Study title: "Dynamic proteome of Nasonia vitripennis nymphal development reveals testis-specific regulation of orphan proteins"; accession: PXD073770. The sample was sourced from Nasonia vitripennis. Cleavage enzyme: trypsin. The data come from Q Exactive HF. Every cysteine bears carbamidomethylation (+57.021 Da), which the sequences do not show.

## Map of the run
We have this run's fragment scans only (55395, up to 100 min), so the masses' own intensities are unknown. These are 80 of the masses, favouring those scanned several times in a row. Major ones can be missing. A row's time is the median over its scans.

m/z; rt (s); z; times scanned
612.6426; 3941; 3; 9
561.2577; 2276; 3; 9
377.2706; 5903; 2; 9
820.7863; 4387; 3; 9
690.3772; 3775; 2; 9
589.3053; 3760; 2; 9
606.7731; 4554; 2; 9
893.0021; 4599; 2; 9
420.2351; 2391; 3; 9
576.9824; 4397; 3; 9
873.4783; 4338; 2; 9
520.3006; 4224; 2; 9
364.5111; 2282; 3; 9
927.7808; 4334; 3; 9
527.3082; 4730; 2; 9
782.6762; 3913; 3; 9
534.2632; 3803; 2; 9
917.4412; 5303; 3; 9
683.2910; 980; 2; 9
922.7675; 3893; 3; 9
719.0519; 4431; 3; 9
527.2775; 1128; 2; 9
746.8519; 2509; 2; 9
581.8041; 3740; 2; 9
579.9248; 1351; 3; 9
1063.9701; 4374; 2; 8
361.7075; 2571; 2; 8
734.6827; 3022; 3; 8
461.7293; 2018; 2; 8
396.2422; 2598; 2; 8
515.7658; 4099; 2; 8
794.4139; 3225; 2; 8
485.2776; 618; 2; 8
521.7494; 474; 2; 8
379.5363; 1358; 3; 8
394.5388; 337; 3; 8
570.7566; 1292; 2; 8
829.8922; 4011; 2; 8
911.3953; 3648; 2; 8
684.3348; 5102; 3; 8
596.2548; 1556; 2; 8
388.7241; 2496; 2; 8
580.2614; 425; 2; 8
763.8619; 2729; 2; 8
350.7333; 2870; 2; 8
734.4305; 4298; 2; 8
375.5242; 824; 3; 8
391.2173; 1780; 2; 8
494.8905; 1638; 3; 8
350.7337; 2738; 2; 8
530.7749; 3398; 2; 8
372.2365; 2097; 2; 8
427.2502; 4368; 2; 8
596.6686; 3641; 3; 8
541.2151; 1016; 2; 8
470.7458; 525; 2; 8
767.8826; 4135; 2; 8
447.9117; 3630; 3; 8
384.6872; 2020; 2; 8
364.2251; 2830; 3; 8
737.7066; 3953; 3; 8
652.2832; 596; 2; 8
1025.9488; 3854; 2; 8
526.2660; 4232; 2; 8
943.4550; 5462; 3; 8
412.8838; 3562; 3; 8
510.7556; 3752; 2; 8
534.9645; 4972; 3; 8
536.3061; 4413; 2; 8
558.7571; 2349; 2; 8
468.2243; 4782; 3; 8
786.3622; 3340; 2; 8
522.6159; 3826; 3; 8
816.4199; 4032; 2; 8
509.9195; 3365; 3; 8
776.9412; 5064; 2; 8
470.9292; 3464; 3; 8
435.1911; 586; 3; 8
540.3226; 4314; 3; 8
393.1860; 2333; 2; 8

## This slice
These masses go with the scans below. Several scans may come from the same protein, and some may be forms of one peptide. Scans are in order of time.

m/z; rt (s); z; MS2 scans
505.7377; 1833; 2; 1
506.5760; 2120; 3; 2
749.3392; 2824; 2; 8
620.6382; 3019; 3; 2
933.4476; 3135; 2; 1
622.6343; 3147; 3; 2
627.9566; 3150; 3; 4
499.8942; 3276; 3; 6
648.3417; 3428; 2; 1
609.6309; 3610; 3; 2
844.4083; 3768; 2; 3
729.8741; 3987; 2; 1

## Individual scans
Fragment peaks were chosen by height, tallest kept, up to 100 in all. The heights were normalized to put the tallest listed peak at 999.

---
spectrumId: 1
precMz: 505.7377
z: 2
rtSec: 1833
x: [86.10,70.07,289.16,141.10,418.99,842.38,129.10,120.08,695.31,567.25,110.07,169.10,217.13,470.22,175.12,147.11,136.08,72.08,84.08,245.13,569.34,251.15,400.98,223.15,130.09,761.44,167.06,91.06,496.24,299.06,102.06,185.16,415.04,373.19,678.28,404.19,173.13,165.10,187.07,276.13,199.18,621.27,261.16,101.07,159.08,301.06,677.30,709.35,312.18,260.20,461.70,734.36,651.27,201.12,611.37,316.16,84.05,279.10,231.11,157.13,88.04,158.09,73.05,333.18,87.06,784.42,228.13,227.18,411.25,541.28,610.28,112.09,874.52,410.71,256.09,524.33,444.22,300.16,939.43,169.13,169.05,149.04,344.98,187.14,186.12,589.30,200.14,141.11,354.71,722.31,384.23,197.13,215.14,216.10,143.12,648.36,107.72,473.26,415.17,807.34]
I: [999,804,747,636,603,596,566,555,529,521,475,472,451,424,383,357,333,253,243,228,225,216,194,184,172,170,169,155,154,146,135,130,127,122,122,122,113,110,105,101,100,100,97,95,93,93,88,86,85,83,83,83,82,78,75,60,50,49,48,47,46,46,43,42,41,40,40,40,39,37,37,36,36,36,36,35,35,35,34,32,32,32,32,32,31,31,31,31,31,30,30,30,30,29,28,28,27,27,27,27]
Matches:
1. APFQYDNR, 99%
Source protein: Uncharacterized protein (A0A7M7IX93)
Ion assignments: y1 (175.12); y2 (289.16); y3 (404.19); y4 (567.25); y5 (695.31); y6 (842.38); y7 (939.43); y7++ (470.22); b2 (169.10); b3 (316.16); b4 (444.22); b6 (722.31); y1-NH3 (158.09); y5-H2O (677.30); y5-NH3 (678.28); y7-NH3++ (461.70); a2 (141.10); int. PF-CO (217.13); int. PF (245.13); int. FQ (276.13); int. YD (279.10); int. PFQ (373.19); int. PFQYD (651.27); imm(P) (70.07); imm(Q-NH3) (84.05); imm(N) (87.06); imm(D) (88.04); imm(Q) (101.07); imm(R-NH3) (112.09); imm(F) (120.08); imm(Y) (136.08)

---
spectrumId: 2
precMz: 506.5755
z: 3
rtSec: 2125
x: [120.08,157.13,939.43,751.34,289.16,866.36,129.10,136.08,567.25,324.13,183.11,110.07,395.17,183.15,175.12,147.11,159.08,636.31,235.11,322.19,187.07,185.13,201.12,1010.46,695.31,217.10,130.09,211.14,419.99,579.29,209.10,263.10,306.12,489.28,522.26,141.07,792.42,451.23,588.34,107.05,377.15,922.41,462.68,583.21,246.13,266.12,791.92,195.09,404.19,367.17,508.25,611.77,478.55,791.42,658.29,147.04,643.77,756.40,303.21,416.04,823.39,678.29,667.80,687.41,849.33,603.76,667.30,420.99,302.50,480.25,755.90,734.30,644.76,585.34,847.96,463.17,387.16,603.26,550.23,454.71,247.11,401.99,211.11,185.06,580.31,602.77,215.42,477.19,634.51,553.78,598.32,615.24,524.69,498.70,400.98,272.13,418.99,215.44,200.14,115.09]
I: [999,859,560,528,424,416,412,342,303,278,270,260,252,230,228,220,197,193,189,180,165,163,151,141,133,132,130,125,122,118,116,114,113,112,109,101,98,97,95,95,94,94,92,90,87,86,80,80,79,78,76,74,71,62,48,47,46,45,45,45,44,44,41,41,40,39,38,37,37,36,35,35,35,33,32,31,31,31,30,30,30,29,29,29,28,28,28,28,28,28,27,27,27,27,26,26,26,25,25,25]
Against scan 1, this peptide measures about 507.24 Da heavier. Shared peaks include that scan's y1, y2, y3, y4, y5 and y7. Moved by the same mass: that scan's b3 to 823.39 (b8 here).
Matches:
1. AIEGHAPFQYDNR, 99%
Source protein: Uncharacterized protein (A0A7M7IX93)
Ion assignments: y1 (175.12); y2 (289.16); y3 (404.19); y4 (567.25); y5 (695.31); y7 (939.43); y8 (1010.46); y10++ (602.77); y11++ (667.30); b2 (185.13); b5 (508.25); b6 (579.29); b8 (823.39); y2-NH3 (272.13); y3-NH3 (387.16); y4-NH3 (550.23); y5-NH3 (678.29); y7-NH3 (922.41); y11-H2O++ (658.29); a2 (157.13); a5 (480.25); int. EG-CO (159.08); int. EG (187.07); int. GH (195.09); int. HA (209.10); int. GHA (266.12); int. EGH-H2O (306.12); int. EGH (324.13); int. EGHA (395.17); imm(H) (110.07); imm(F) (120.08); imm(Y) (136.08); y11++ M+1 (667.80)

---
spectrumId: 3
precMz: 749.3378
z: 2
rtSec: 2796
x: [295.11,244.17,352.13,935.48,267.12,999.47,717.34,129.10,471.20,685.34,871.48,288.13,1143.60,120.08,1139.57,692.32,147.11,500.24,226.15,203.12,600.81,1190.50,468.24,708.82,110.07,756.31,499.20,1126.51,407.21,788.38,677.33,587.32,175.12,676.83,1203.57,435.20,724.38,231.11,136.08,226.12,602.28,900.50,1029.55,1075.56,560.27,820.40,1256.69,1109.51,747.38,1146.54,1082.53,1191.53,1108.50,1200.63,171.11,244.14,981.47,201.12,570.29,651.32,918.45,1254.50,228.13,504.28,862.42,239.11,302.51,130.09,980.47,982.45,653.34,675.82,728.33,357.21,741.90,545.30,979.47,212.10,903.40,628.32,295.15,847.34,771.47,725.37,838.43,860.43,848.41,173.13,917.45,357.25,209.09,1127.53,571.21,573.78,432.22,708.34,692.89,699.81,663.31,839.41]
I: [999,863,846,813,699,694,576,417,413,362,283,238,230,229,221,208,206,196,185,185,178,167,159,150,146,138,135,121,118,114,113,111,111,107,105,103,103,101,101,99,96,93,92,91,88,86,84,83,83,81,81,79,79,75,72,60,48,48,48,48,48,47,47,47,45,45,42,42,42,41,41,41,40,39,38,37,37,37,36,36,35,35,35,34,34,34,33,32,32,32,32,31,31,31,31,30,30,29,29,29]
Matches:
1. M[Oxidation]FGFPNHMM[Dioxidation]LPK, 55%
2. M[Oxidation]FGFPNHM[Dioxidation]MLPK, 35%
Too few site-determining ions to place the modification firmly.
Source protein: Uncharacterized protein (A0A7M7IX93)
Ion assignments (top candidate): y1 (147.11); y2 (244.17); y3 (357.25); y5 (651.32); y6 (788.38); y8 (999.47); y8++ (500.24); y9 (1146.54); y9++ (573.78); y10 (1203.57); y10++ (602.28); y11++ (675.82); b2 (295.11); b3 (352.13); b4 (499.20); b7 (847.34); b9++ (571.21); b10 (1254.50); y1-H2O (129.10); y1-NH3 (130.09); y2-H2O (226.15); y8-NH3 (982.45); b2-CH4SO (231.11); b3-CH4SO (288.13); b4-CH4SO (435.20); a2 (267.12); a4 (471.20); prec-CH4SO++ (717.34); int. PN (212.10); imm(H) (110.07); imm(F) (120.08)

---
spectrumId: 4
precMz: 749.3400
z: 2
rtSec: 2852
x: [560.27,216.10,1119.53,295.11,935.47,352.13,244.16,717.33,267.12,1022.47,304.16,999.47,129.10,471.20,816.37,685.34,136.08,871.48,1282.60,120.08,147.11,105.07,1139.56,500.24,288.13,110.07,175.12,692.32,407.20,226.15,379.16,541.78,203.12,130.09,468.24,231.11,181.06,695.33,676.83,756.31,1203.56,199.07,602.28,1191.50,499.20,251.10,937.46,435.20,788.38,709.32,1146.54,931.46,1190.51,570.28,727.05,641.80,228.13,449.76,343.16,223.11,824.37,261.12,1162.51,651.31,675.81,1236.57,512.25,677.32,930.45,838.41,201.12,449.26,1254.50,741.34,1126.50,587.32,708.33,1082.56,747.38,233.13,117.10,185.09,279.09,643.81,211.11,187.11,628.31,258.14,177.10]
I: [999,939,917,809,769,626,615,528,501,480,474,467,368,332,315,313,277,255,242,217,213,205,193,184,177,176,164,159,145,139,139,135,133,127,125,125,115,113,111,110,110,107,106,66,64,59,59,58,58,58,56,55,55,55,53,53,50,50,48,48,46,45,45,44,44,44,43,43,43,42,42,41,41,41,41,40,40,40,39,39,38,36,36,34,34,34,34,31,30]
Matches:
1. M[Oxidation]FGFPNHMM[Dioxidation]LPK, 50%
2. M[Oxidation]FGFPNHM[Dioxidation]MLPK, 40%
Too few site-determining ions to place the modification firmly.
Source protein: Uncharacterized protein (A0A7M7IX93)
Ion assignments (top candidate): y1 (147.11); y2 (244.16); y5 (651.31); y6 (788.38); y8 (999.47); y8++ (500.24); y9 (1146.54); y10 (1203.56); y10++ (602.28); y11++ (675.81); b2 (295.11); b3 (352.13); b4 (499.20); b10 (1254.50); y1-H2O (129.10); y1-NH3 (130.09); y2-H2O (226.15); b2-CH4SO (231.11); b3-CH4SO (288.13); b4-CH4SO (435.20); b10-CH4SO (1190.51); a2 (267.12); a4 (471.20); prec-CH4SO++ (717.33); int. PNHMM[Dioxidation]L (756.31); imm(H) (110.07); imm(F) (120.08)

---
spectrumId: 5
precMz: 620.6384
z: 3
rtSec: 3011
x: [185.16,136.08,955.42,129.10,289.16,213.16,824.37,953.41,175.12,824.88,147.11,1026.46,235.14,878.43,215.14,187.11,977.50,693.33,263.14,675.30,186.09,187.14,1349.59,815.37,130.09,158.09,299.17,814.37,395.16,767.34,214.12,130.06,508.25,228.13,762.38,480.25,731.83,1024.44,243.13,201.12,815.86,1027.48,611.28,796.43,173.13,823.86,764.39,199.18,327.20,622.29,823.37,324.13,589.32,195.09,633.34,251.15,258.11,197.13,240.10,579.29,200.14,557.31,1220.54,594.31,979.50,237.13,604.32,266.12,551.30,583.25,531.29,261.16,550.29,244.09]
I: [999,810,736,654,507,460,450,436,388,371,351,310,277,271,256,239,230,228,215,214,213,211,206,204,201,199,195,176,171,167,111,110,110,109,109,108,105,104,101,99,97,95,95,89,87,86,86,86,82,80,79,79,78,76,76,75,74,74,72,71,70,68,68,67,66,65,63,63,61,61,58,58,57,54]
Matches:
1. VLNAIEGHAP[Oxidation]FQYDNR, 50%
Source protein: Uncharacterized protein (A0A7M7IX93), if the peptide is right
Ion assignments: y1 (175.12); y2 (289.16); y7 (955.42); y8 (1026.46); y10 (1220.54); y11 (1349.59); y11++ (675.30); y12++ (731.83); y13++ (767.34); y14++ (824.37); b2 (213.16); b3 (327.20); y1-NH3 (158.09); y14-H2O++ (815.37); y14-NH3++ (815.86); a2 (185.16); int. NA (186.09); int. GH (195.09); int. LN-CO (200.14); int. IE-CO (215.14); int. LN (228.13); int. IE (243.13); int. GHA (266.12); int. LNA (299.17); int. EGH (324.13); int. EGHA (395.16); imm(Y) (136.08)

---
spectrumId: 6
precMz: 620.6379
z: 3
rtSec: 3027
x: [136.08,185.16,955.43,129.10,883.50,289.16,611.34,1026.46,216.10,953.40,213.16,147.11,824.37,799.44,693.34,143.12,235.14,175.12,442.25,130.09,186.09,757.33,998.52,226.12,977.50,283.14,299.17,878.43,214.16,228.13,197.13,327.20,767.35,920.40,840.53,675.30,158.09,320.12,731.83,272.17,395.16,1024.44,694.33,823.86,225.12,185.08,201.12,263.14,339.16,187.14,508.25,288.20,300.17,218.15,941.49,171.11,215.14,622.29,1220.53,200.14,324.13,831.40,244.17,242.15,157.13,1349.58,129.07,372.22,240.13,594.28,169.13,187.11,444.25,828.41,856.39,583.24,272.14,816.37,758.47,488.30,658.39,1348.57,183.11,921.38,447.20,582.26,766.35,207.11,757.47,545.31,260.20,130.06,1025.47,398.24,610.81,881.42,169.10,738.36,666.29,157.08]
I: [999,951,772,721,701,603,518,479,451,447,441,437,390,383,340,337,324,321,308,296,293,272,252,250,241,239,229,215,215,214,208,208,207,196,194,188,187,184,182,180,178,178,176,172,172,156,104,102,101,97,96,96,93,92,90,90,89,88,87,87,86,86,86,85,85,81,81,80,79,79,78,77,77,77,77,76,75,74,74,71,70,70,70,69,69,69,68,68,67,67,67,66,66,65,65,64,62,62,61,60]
Matches:
1. VLNAIEGHAP[Oxidation]FQYDNR, 50%
Source protein: Uncharacterized protein (A0A7M7IX93), if the peptide is right
Ion assignments: y1 (175.12); y2 (289.16); y7 (955.43); y8 (1026.46); y9++ (582.26); y10 (1220.53); y11 (1349.58); y11++ (675.30); y12++ (731.83); y13++ (767.35); y14++ (824.37); b2 (213.16); b3 (327.20); b4 (398.24); y1-NH3 (158.09); y2-NH3 (272.14); y11-H2O++ (666.29); b9-H2O++ (444.25); a2 (185.16); int. LNA (299.17); int. EGH (324.13); int. EGHA (395.16); imm(Y) (136.08)

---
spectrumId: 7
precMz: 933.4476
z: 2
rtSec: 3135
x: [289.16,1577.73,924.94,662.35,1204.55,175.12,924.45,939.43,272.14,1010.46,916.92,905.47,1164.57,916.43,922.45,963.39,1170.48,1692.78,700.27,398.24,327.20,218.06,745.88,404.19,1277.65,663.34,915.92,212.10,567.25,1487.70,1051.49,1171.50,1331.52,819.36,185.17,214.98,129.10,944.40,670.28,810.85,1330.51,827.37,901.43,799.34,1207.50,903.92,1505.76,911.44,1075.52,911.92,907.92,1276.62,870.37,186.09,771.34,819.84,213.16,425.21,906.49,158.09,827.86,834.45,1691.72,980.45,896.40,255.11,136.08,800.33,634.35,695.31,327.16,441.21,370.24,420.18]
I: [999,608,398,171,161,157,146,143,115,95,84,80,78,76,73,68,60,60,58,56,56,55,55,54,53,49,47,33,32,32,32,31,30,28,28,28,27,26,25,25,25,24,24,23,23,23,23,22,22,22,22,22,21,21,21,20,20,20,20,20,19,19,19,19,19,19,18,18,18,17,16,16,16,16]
Against scan 2, this peptide measures about 348.18 Da heavier. Recurring here: scan 2's y1, y2, y3, y4, y5, y7 and y8.
Matches:
1. VLNAIEGHAPFQYDNR with a sodium ion in place of a proton (+21.982 Da) (unlocalised), 90%
Source protein: Uncharacterized protein (A0A7M7IX93)
Ion assignments: y1 (175.12); y2 (289.16); y3 (404.19); y4 (567.25); y5 (695.31); y7 (939.43); y8 (1010.46); y10 (1204.55); y14++ (827.37); b2 (213.16); b3 (327.20); b4 (398.24); b6 (662.35); b14 (1577.73); y1-NH3 (158.09); y2-NH3 (272.14); a2 (185.17); a4 (370.24); a6 (634.35); prec-H2O++ (924.45); prec-NH3++ (924.94); int. NA (186.09); imm(Y) (136.08)

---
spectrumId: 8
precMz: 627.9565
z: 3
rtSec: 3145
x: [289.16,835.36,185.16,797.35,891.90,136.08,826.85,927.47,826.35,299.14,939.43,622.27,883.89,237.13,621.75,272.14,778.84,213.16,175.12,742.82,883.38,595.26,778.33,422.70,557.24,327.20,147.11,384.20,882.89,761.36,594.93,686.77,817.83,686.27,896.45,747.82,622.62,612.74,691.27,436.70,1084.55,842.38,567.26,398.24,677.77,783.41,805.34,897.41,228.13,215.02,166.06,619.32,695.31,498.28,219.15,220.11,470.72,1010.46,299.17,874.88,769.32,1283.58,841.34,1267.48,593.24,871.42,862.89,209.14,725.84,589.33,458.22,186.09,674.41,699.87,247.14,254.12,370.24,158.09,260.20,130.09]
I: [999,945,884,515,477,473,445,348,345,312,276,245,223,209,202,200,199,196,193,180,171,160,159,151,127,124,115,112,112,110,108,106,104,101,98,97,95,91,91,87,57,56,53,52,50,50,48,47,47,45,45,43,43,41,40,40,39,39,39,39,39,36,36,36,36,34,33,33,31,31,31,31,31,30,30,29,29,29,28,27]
Matches: unassigned

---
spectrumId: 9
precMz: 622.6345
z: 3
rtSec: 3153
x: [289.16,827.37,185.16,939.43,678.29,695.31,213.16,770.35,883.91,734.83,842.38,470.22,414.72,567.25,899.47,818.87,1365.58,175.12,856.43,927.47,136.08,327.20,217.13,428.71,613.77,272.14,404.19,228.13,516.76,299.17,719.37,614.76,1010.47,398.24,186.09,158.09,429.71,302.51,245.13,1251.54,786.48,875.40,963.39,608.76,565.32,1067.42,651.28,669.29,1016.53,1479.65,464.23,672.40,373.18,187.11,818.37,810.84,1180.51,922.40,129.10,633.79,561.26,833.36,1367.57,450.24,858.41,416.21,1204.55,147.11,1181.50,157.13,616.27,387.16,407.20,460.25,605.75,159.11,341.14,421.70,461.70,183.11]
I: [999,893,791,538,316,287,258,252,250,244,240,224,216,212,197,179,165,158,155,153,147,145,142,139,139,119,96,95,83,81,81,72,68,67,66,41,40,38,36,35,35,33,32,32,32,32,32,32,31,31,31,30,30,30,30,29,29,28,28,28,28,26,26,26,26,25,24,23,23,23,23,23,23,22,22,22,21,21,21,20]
The same neutral mass as scan 7, at another charge and at about the same time. Recurring here: scan 7's y2, y3, y4, y5, y7, y8, y10 and y14++.
Matches:
1. VLNAIEGHAPFQYDNR and a sodium ion in place of a proton (+21.982 Da), position not fixed by the fragments, 90%
Source protein: Uncharacterized protein (A0A7M7IX93)
Ion assignments: y1 (175.12); y2 (289.16); y3 (404.19); y4 (567.25); y5 (695.31); y6 (842.38); y7 (939.43); y7++ (470.22); y8 (1010.47); y10 (1204.55); y11++ (678.29); y12++ (734.83); y13++ (770.35); y14++ (827.37); y15++ (883.91); b2 (213.16); b3 (327.20); b4 (398.24); b7 (719.37); b8 (856.43); b8++ (428.71); b9 (927.47); y1-NH3 (158.09); y2-NH3 (272.14); y3-NH3 (387.16); y7-NH3 (922.40); y7-NH3++ (461.70); y11-H2O++ (669.29); y14-H2O++ (818.37); y14-NH3++ (818.87); y15-NH3++ (875.40); a2 (185.16); a9 (899.47); int. NA (186.09); int. PF-CO (217.13); int. LN (228.13); int. PF (245.13); int. LNA (299.17); int. PFQ (373.18); int. PFQYD (651.28); imm(Y) (136.08)

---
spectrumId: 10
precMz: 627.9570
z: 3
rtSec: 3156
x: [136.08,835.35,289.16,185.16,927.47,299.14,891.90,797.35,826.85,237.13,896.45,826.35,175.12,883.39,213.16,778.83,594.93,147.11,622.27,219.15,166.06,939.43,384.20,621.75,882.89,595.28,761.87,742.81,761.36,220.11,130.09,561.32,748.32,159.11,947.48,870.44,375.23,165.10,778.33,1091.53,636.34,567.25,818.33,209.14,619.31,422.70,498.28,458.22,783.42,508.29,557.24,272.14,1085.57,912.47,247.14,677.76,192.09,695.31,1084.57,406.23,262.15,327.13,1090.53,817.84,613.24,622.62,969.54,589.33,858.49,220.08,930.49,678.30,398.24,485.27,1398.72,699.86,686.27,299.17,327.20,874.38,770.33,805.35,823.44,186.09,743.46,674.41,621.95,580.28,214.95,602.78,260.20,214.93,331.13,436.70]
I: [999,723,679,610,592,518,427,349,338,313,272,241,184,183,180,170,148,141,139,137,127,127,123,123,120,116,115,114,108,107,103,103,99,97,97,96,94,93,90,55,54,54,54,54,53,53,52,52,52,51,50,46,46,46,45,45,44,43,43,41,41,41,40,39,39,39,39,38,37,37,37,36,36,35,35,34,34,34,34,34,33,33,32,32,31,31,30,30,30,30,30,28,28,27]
Against scan 9, the neutral mass is about 15.97 Da heavier. The peaks in common include that scan's b2, b3, b4, y1, y2, y4, y5 and y7. Moved by the same mass, divided by the ion's charge: that scan's b8++ to 436.70, y11++ to 686.27, y12++ to 742.81, y13++ to 778.33, y14++ to 835.35.
Matches:
1. VLNAIEGHAPFQYDNR, carrying a calcium ion in place of two protons (+37.947 Da) at an undetermined site, 90%
Source protein: Uncharacterized protein (A0A7M7IX93)
Ion assignments: y1 (175.12); y2 (289.16); y4 (567.25); y5 (695.31); y7 (939.43); y10++ (602.78); y11++ (686.27); y12++ (742.81); y13++ (778.33); y14++ (835.35); y14+++ (557.24); y15++ (891.90); y15+++ (594.93); b2 (213.16); b3 (327.20); b4 (398.24); b6 (678.30); b8++ (436.70); b14++ (797.35); y2-NH3 (272.14); y11-NH3++ (677.76); y14-H2O++ (826.35); y14-NH3++ (826.85); y15-H2O++ (882.89); y15-NH3++ (883.39); a2 (185.16); prec-H2O+++ (621.95); int. NA (186.09); int. LNA (299.17); imm(Y) (136.08)

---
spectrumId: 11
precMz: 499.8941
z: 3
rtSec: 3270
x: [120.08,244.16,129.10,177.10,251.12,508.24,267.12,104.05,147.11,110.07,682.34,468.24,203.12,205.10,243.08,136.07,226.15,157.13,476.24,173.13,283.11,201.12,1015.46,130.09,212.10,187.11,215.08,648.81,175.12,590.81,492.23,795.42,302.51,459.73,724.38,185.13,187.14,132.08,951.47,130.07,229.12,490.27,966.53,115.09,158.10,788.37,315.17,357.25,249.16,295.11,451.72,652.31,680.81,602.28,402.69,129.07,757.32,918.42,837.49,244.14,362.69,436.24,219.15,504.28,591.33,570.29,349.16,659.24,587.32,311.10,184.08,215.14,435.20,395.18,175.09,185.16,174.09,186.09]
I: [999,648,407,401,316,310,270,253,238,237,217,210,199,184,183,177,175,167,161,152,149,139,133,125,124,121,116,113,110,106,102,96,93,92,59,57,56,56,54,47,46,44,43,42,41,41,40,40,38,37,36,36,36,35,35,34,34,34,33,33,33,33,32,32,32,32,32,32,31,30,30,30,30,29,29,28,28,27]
Matches:
1. MFGFPNHM[Dioxidation]M[Oxidation]LPK, 90%
Source protein: Uncharacterized protein (A0A7M7IX93)
Ion assignments: y1 (147.11); y2 (244.16); y3 (357.25); y4 (504.28); y6++ (402.69); y7 (918.42); y8 (1015.46); y8++ (508.24); y1-H2O (129.10); y1-NH3 (130.09); y2-H2O (226.15); y4-NH3++ (244.14); y8-CH4SO (951.47); y8-CH4SO++ (476.24); a2 (251.12); imm(M) (104.05); imm(H) (110.07); imm(F) (120.08)

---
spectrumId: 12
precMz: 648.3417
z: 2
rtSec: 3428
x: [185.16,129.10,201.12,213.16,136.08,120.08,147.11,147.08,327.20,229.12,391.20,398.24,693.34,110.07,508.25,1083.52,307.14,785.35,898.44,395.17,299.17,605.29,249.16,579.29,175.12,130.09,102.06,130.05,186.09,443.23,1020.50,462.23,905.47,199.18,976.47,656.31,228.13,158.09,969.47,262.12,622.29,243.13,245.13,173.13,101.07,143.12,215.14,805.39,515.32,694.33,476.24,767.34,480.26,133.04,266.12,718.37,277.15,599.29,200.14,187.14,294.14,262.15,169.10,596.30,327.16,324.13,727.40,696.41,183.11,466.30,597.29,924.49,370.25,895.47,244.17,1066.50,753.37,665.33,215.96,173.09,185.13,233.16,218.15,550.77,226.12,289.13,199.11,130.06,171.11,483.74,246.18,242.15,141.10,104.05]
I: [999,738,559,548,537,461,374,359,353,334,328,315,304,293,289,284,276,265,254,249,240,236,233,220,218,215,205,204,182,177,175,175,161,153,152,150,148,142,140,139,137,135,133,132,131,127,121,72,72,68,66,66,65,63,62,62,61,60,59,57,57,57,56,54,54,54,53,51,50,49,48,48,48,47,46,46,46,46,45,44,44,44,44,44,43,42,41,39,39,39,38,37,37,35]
Relative to scan 7, the neutral mass is about 570.21 Da lighter. Recurring here: that scan's b2, b3 and b4.
Matches:
1. VLNAIEGHAPFQ, 99%
Source protein: Uncharacterized protein (A0A7M7IX93)
Ion assignments: y1 (147.08); y2 (294.14); y3 (391.20); y4 (462.23); y5 (599.29); y6 (656.31); y7 (785.35); y8 (898.44); y9 (969.47); y10 (1083.52); b2 (213.16); b3 (327.20); b4 (398.24); b9 (905.47); y1-NH3 (130.05); y7-H2O (767.34); y9-H2O++ (476.24); y10-NH3 (1066.50); a2 (185.16); a4 (370.25); int. GHA (266.12); int. LNA (299.17); int. EGH (324.13); int. EGHA (395.17); imm(Q) (101.07); imm(E) (102.06); imm(H) (110.07); imm(F) (120.08)

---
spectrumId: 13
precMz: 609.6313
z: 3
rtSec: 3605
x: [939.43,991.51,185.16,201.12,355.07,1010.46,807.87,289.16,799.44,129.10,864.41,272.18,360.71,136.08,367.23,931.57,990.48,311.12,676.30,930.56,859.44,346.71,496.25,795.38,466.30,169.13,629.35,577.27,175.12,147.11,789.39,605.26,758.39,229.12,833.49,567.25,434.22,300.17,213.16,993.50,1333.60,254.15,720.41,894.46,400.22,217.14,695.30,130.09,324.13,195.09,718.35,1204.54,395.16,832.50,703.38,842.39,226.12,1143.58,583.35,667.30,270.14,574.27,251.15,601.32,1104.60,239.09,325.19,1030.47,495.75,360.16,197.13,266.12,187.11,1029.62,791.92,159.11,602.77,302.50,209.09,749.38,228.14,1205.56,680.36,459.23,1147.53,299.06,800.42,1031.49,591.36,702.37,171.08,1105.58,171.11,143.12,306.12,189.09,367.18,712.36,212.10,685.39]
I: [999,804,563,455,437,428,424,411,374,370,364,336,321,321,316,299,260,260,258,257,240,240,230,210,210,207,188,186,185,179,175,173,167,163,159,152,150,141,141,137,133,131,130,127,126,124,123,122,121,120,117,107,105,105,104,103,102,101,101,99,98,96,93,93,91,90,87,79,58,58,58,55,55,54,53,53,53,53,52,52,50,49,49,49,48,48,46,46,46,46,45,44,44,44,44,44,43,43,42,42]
Relative to scan 7, the neutral mass is about 39.01 Da lighter. Recurring here: that scan's b2, y1, y2, y4, y5, y7, y8 and y10. Moved by the same mass, divided by the ion's charge: scan 7's y14++ to 807.87.
Matches:
1. VLN[Ammonia-loss]AIEGHAPFQYDNR, 70%
Source protein: Uncharacterized protein (A0A7M7IX93), if the peptide is right
Ion assignments: y1 (175.12); y2 (289.16); y4 (567.25); y5 (695.30); y6 (842.39); y7 (939.43); y8 (1010.46); y9 (1147.53); y9++ (574.27); y10 (1204.54); y10++ (602.77); y11 (1333.60); y11++ (667.30); y14++ (807.87); y15++ (864.41); b2 (213.16); b7 (680.36); b13++ (712.36); b8-H2O++ (400.22); a2 (185.16); int. GHA (266.12); int. EGH-H2O (306.12); int. EGH (324.13); int. EGHA (395.16); imm(Y) (136.08)

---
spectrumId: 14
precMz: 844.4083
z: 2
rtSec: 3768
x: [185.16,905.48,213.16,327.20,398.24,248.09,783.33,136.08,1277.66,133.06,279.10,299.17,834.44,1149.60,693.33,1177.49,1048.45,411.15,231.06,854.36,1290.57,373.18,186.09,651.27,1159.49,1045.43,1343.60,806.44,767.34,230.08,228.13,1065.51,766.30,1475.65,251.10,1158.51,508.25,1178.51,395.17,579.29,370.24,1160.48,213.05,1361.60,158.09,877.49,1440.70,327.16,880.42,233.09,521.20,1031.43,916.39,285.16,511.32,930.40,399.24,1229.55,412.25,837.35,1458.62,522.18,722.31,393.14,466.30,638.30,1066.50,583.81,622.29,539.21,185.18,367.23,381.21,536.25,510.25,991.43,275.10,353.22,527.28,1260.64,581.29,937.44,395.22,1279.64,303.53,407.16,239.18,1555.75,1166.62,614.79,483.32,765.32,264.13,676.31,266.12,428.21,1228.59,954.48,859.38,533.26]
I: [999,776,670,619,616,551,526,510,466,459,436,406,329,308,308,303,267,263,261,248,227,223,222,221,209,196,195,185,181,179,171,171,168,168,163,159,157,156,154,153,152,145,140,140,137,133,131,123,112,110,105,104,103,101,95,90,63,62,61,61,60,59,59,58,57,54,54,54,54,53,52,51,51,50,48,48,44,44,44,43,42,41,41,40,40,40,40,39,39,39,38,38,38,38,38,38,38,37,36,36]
Relative to scan 12, the neutral mass is about 392.13 Da heavier. Recurring here: scan 12's b2, b3, b4 and b9. Moved by the same mass: scan 12's y1 to 539.21 (y4 here), y3 to 783.33 (y6 here), y4 to 854.36 (y7 here), y5 to 991.43 (y8 here), y6 to 1048.45 (y9 here).
Matches:
1. VLNAIEGHAPFQYDN, 99%
Source protein: Uncharacterized protein (A0A7M7IX93)
Ion assignments: y1 (133.06); y2 (248.09); y3 (411.15); y4 (539.21); y6 (783.33); y7 (854.36); y8 (991.43); y9 (1048.45); y10 (1177.49); y11 (1290.57); y12 (1361.60); y13 (1475.65); b2 (213.16); b3 (327.20); b4 (398.24); b5 (511.32); b8 (834.44); b9 (905.48); b11 (1149.60); b12 (1277.66); b14 (1555.75); y2-H2O (230.08); y2-NH3 (231.06); y3-H2O (393.14); y4-H2O (521.20); y4-NH3 (522.18); y6-H2O (765.32); y6-NH3 (766.30); y7-NH3 (837.35); y9-NH3 (1031.43); y12-H2O (1343.60); y13-NH3 (1458.62); b4-NH3 (381.21); b12-NH3 (1260.64); a2 (185.16); a4 (370.24); a9 (877.49); int. NA-CO (158.09); int. NA (186.09); int. LN (228.13); int. YD-CO (251.10); int. GHA (266.12); int. YD (279.10); int. LNA (299.17); int. PFQ (373.18); int. EGHA (395.17); int. QYD (407.16); int. NAIE (428.21); int. PFQY (536.25); int. PFQYD (651.27); imm(Y) (136.08)

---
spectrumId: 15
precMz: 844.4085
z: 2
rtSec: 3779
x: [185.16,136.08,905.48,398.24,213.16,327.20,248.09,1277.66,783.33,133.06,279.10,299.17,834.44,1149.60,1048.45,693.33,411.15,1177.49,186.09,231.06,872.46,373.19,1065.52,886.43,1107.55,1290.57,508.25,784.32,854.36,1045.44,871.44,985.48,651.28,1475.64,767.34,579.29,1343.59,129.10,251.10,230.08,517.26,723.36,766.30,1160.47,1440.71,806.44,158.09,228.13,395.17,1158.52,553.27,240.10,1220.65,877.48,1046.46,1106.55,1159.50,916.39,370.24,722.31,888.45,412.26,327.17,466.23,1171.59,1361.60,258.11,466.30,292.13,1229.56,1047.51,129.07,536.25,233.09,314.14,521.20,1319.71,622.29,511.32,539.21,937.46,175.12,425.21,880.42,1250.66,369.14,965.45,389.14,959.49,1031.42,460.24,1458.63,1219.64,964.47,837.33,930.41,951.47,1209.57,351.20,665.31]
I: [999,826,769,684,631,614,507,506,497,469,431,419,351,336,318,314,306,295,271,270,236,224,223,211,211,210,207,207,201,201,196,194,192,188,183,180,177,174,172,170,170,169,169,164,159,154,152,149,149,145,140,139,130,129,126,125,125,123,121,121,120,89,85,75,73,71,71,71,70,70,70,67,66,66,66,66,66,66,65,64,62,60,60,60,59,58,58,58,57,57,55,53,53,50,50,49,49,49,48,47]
Same precursor as scan 14 and at about the same time. Shared peaks include scan 14's y4, y6, y7, y9, y10, y11, y12 and y13.
Matches:
1. VLNAIEGHAPFQYDN, 99%
Source protein: Uncharacterized protein (A0A7M7IX93)
Ion assignments: y1 (133.06); y2 (248.09); y3 (411.15); y4 (539.21); y6 (783.33); y7 (854.36); y9 (1048.45); y10 (1177.49); y11 (1290.57); y12 (1361.60); y13 (1475.64); b2 (213.16); b3 (327.20); b4 (398.24); b5 (511.32); b8 (834.44); b9 (905.48); b11 (1149.60); b12 (1277.66); b13 (1440.71); y2-H2O (230.08); y2-NH3 (231.06); y4-H2O (521.20); y6-NH3 (766.30); y7-NH3 (837.33); y9-NH3 (1031.42); y10-NH3 (1160.47); y12-H2O (1343.59); y13-NH3 (1458.63); b9-NH3 (888.45); a2 (185.16); a4 (370.24); a9 (877.48); int. NA-CO (158.09); int. NA (186.09); int. LN (228.13); int. YD-CO (251.10); int. YD (279.10); int. QY (292.13); int. LNA (299.17); int. PFQ (373.19); int. EGHA (395.17); int. PFQY (536.25); int. PFQYD (651.28); imm(Y) (136.08)

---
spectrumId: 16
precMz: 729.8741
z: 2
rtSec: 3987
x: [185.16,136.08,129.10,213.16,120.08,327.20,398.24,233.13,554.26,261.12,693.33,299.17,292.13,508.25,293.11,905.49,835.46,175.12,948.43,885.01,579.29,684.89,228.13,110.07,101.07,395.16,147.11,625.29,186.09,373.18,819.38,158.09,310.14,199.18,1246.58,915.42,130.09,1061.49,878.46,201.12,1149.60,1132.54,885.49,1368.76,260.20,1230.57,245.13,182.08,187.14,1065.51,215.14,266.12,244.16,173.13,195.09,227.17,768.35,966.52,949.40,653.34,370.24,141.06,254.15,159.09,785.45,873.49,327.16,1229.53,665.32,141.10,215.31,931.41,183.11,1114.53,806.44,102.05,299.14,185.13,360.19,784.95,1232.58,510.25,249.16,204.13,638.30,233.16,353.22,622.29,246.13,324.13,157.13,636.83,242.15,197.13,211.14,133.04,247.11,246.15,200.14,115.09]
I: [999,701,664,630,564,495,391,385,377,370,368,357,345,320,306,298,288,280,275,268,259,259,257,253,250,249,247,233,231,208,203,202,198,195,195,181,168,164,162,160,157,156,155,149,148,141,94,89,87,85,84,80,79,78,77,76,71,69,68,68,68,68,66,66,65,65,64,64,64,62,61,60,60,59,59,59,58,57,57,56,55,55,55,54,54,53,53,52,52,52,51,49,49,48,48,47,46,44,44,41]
Against scan 12, the neutral mass is about 163.06 Da heavier. Shared peaks include that scan's b2, b3, b4 and b9. Moved by the same mass: scan 12's y1 to 310.14 (y2 here), y3 to 554.26 (y4 here), y4 to 625.29 (y5 here), y6 to 819.38 (y7 here), y7 to 948.43 (y8 here).
Matches:
1. VLNAIEGHAPFQY, 99%
Source protein: Uncharacterized protein (A0A7M7IX93)
Ion assignments: y1 (182.08); y2 (310.14); y4 (554.26); y5 (625.29); y7 (819.38); y8 (948.43); y9 (1061.49); y10 (1132.54); y11 (1246.58); b2 (213.16); b3 (327.20); b4 (398.24); b9 (905.49); b11 (1149.60); y2-H2O (292.13); y2-NH3 (293.11); y10-H2O (1114.53); a2 (185.16); a4 (370.24); int. GHA (266.12); int. LNA (299.17); int. EGH (324.13); int. PFQ (373.18); int. EGHA (395.16); imm(Q) (101.07); imm(E) (102.05); imm(H) (110.07); imm(F) (120.08); imm(Y) (136.08)

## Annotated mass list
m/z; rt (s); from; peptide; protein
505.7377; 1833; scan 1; APFQYDNR; Uncharacterized protein (A0A7M7IX93)
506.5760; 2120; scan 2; AIEGHAPFQYDNR; Uncharacterized protein (A0A7M7IX93)
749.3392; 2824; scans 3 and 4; M[Oxidation]FGFPNHMM[Dioxidation]LPK (site uncertain); Uncharacterized protein (A0A7M7IX93)
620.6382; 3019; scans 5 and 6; VLNAIEGHAP[Oxidation]FQYDNR (uncertain); Uncharacterized protein (A0A7M7IX93), if the peptide is right
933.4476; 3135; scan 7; VLNAIEGHAPFQYDNR and a sodium ion in place of a proton (+21.982 Da), position not fixed by the fragments; Uncharacterized protein (A0A7M7IX93)
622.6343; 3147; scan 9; VLNAIEGHAPFQYDNR with a sodium ion in place of a proton (+21.982 Da); the site is not settled; Uncharacterized protein (A0A7M7IX93)
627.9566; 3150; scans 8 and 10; VLNAIEGHAPFQYDNR, carrying a calcium ion in place of two protons (+37.947 Da) at an undetermined site; Uncharacterized protein (A0A7M7IX93)
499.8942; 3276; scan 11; MFGFPNHM[Dioxidation]M[Oxidation]LPK; Uncharacterized protein (A0A7M7IX93)
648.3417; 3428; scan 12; VLNAIEGHAPFQ; Uncharacterized protein (A0A7M7IX93)
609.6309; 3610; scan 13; VLN[Ammonia-loss]AIEGHAPFQYDNR (uncertain); Uncharacterized protein (A0A7M7IX93), if the peptide is right
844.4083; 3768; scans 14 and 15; VLNAIEGHAPFQYDN; Uncharacterized protein (A0A7M7IX93)
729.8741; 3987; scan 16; VLNAIEGHAPFQY; Uncharacterized protein (A0A7M7IX93)

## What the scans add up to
- Scans 1, 2, 3, 4, 7, 9, 10, 11, 12, 14, 15 and 16: 7 peptides of Uncharacterized protein (A0A7M7IX93). These scans cover residues 594-621 of its 698 residues. Scans 5, 6 and 13 may belong here too.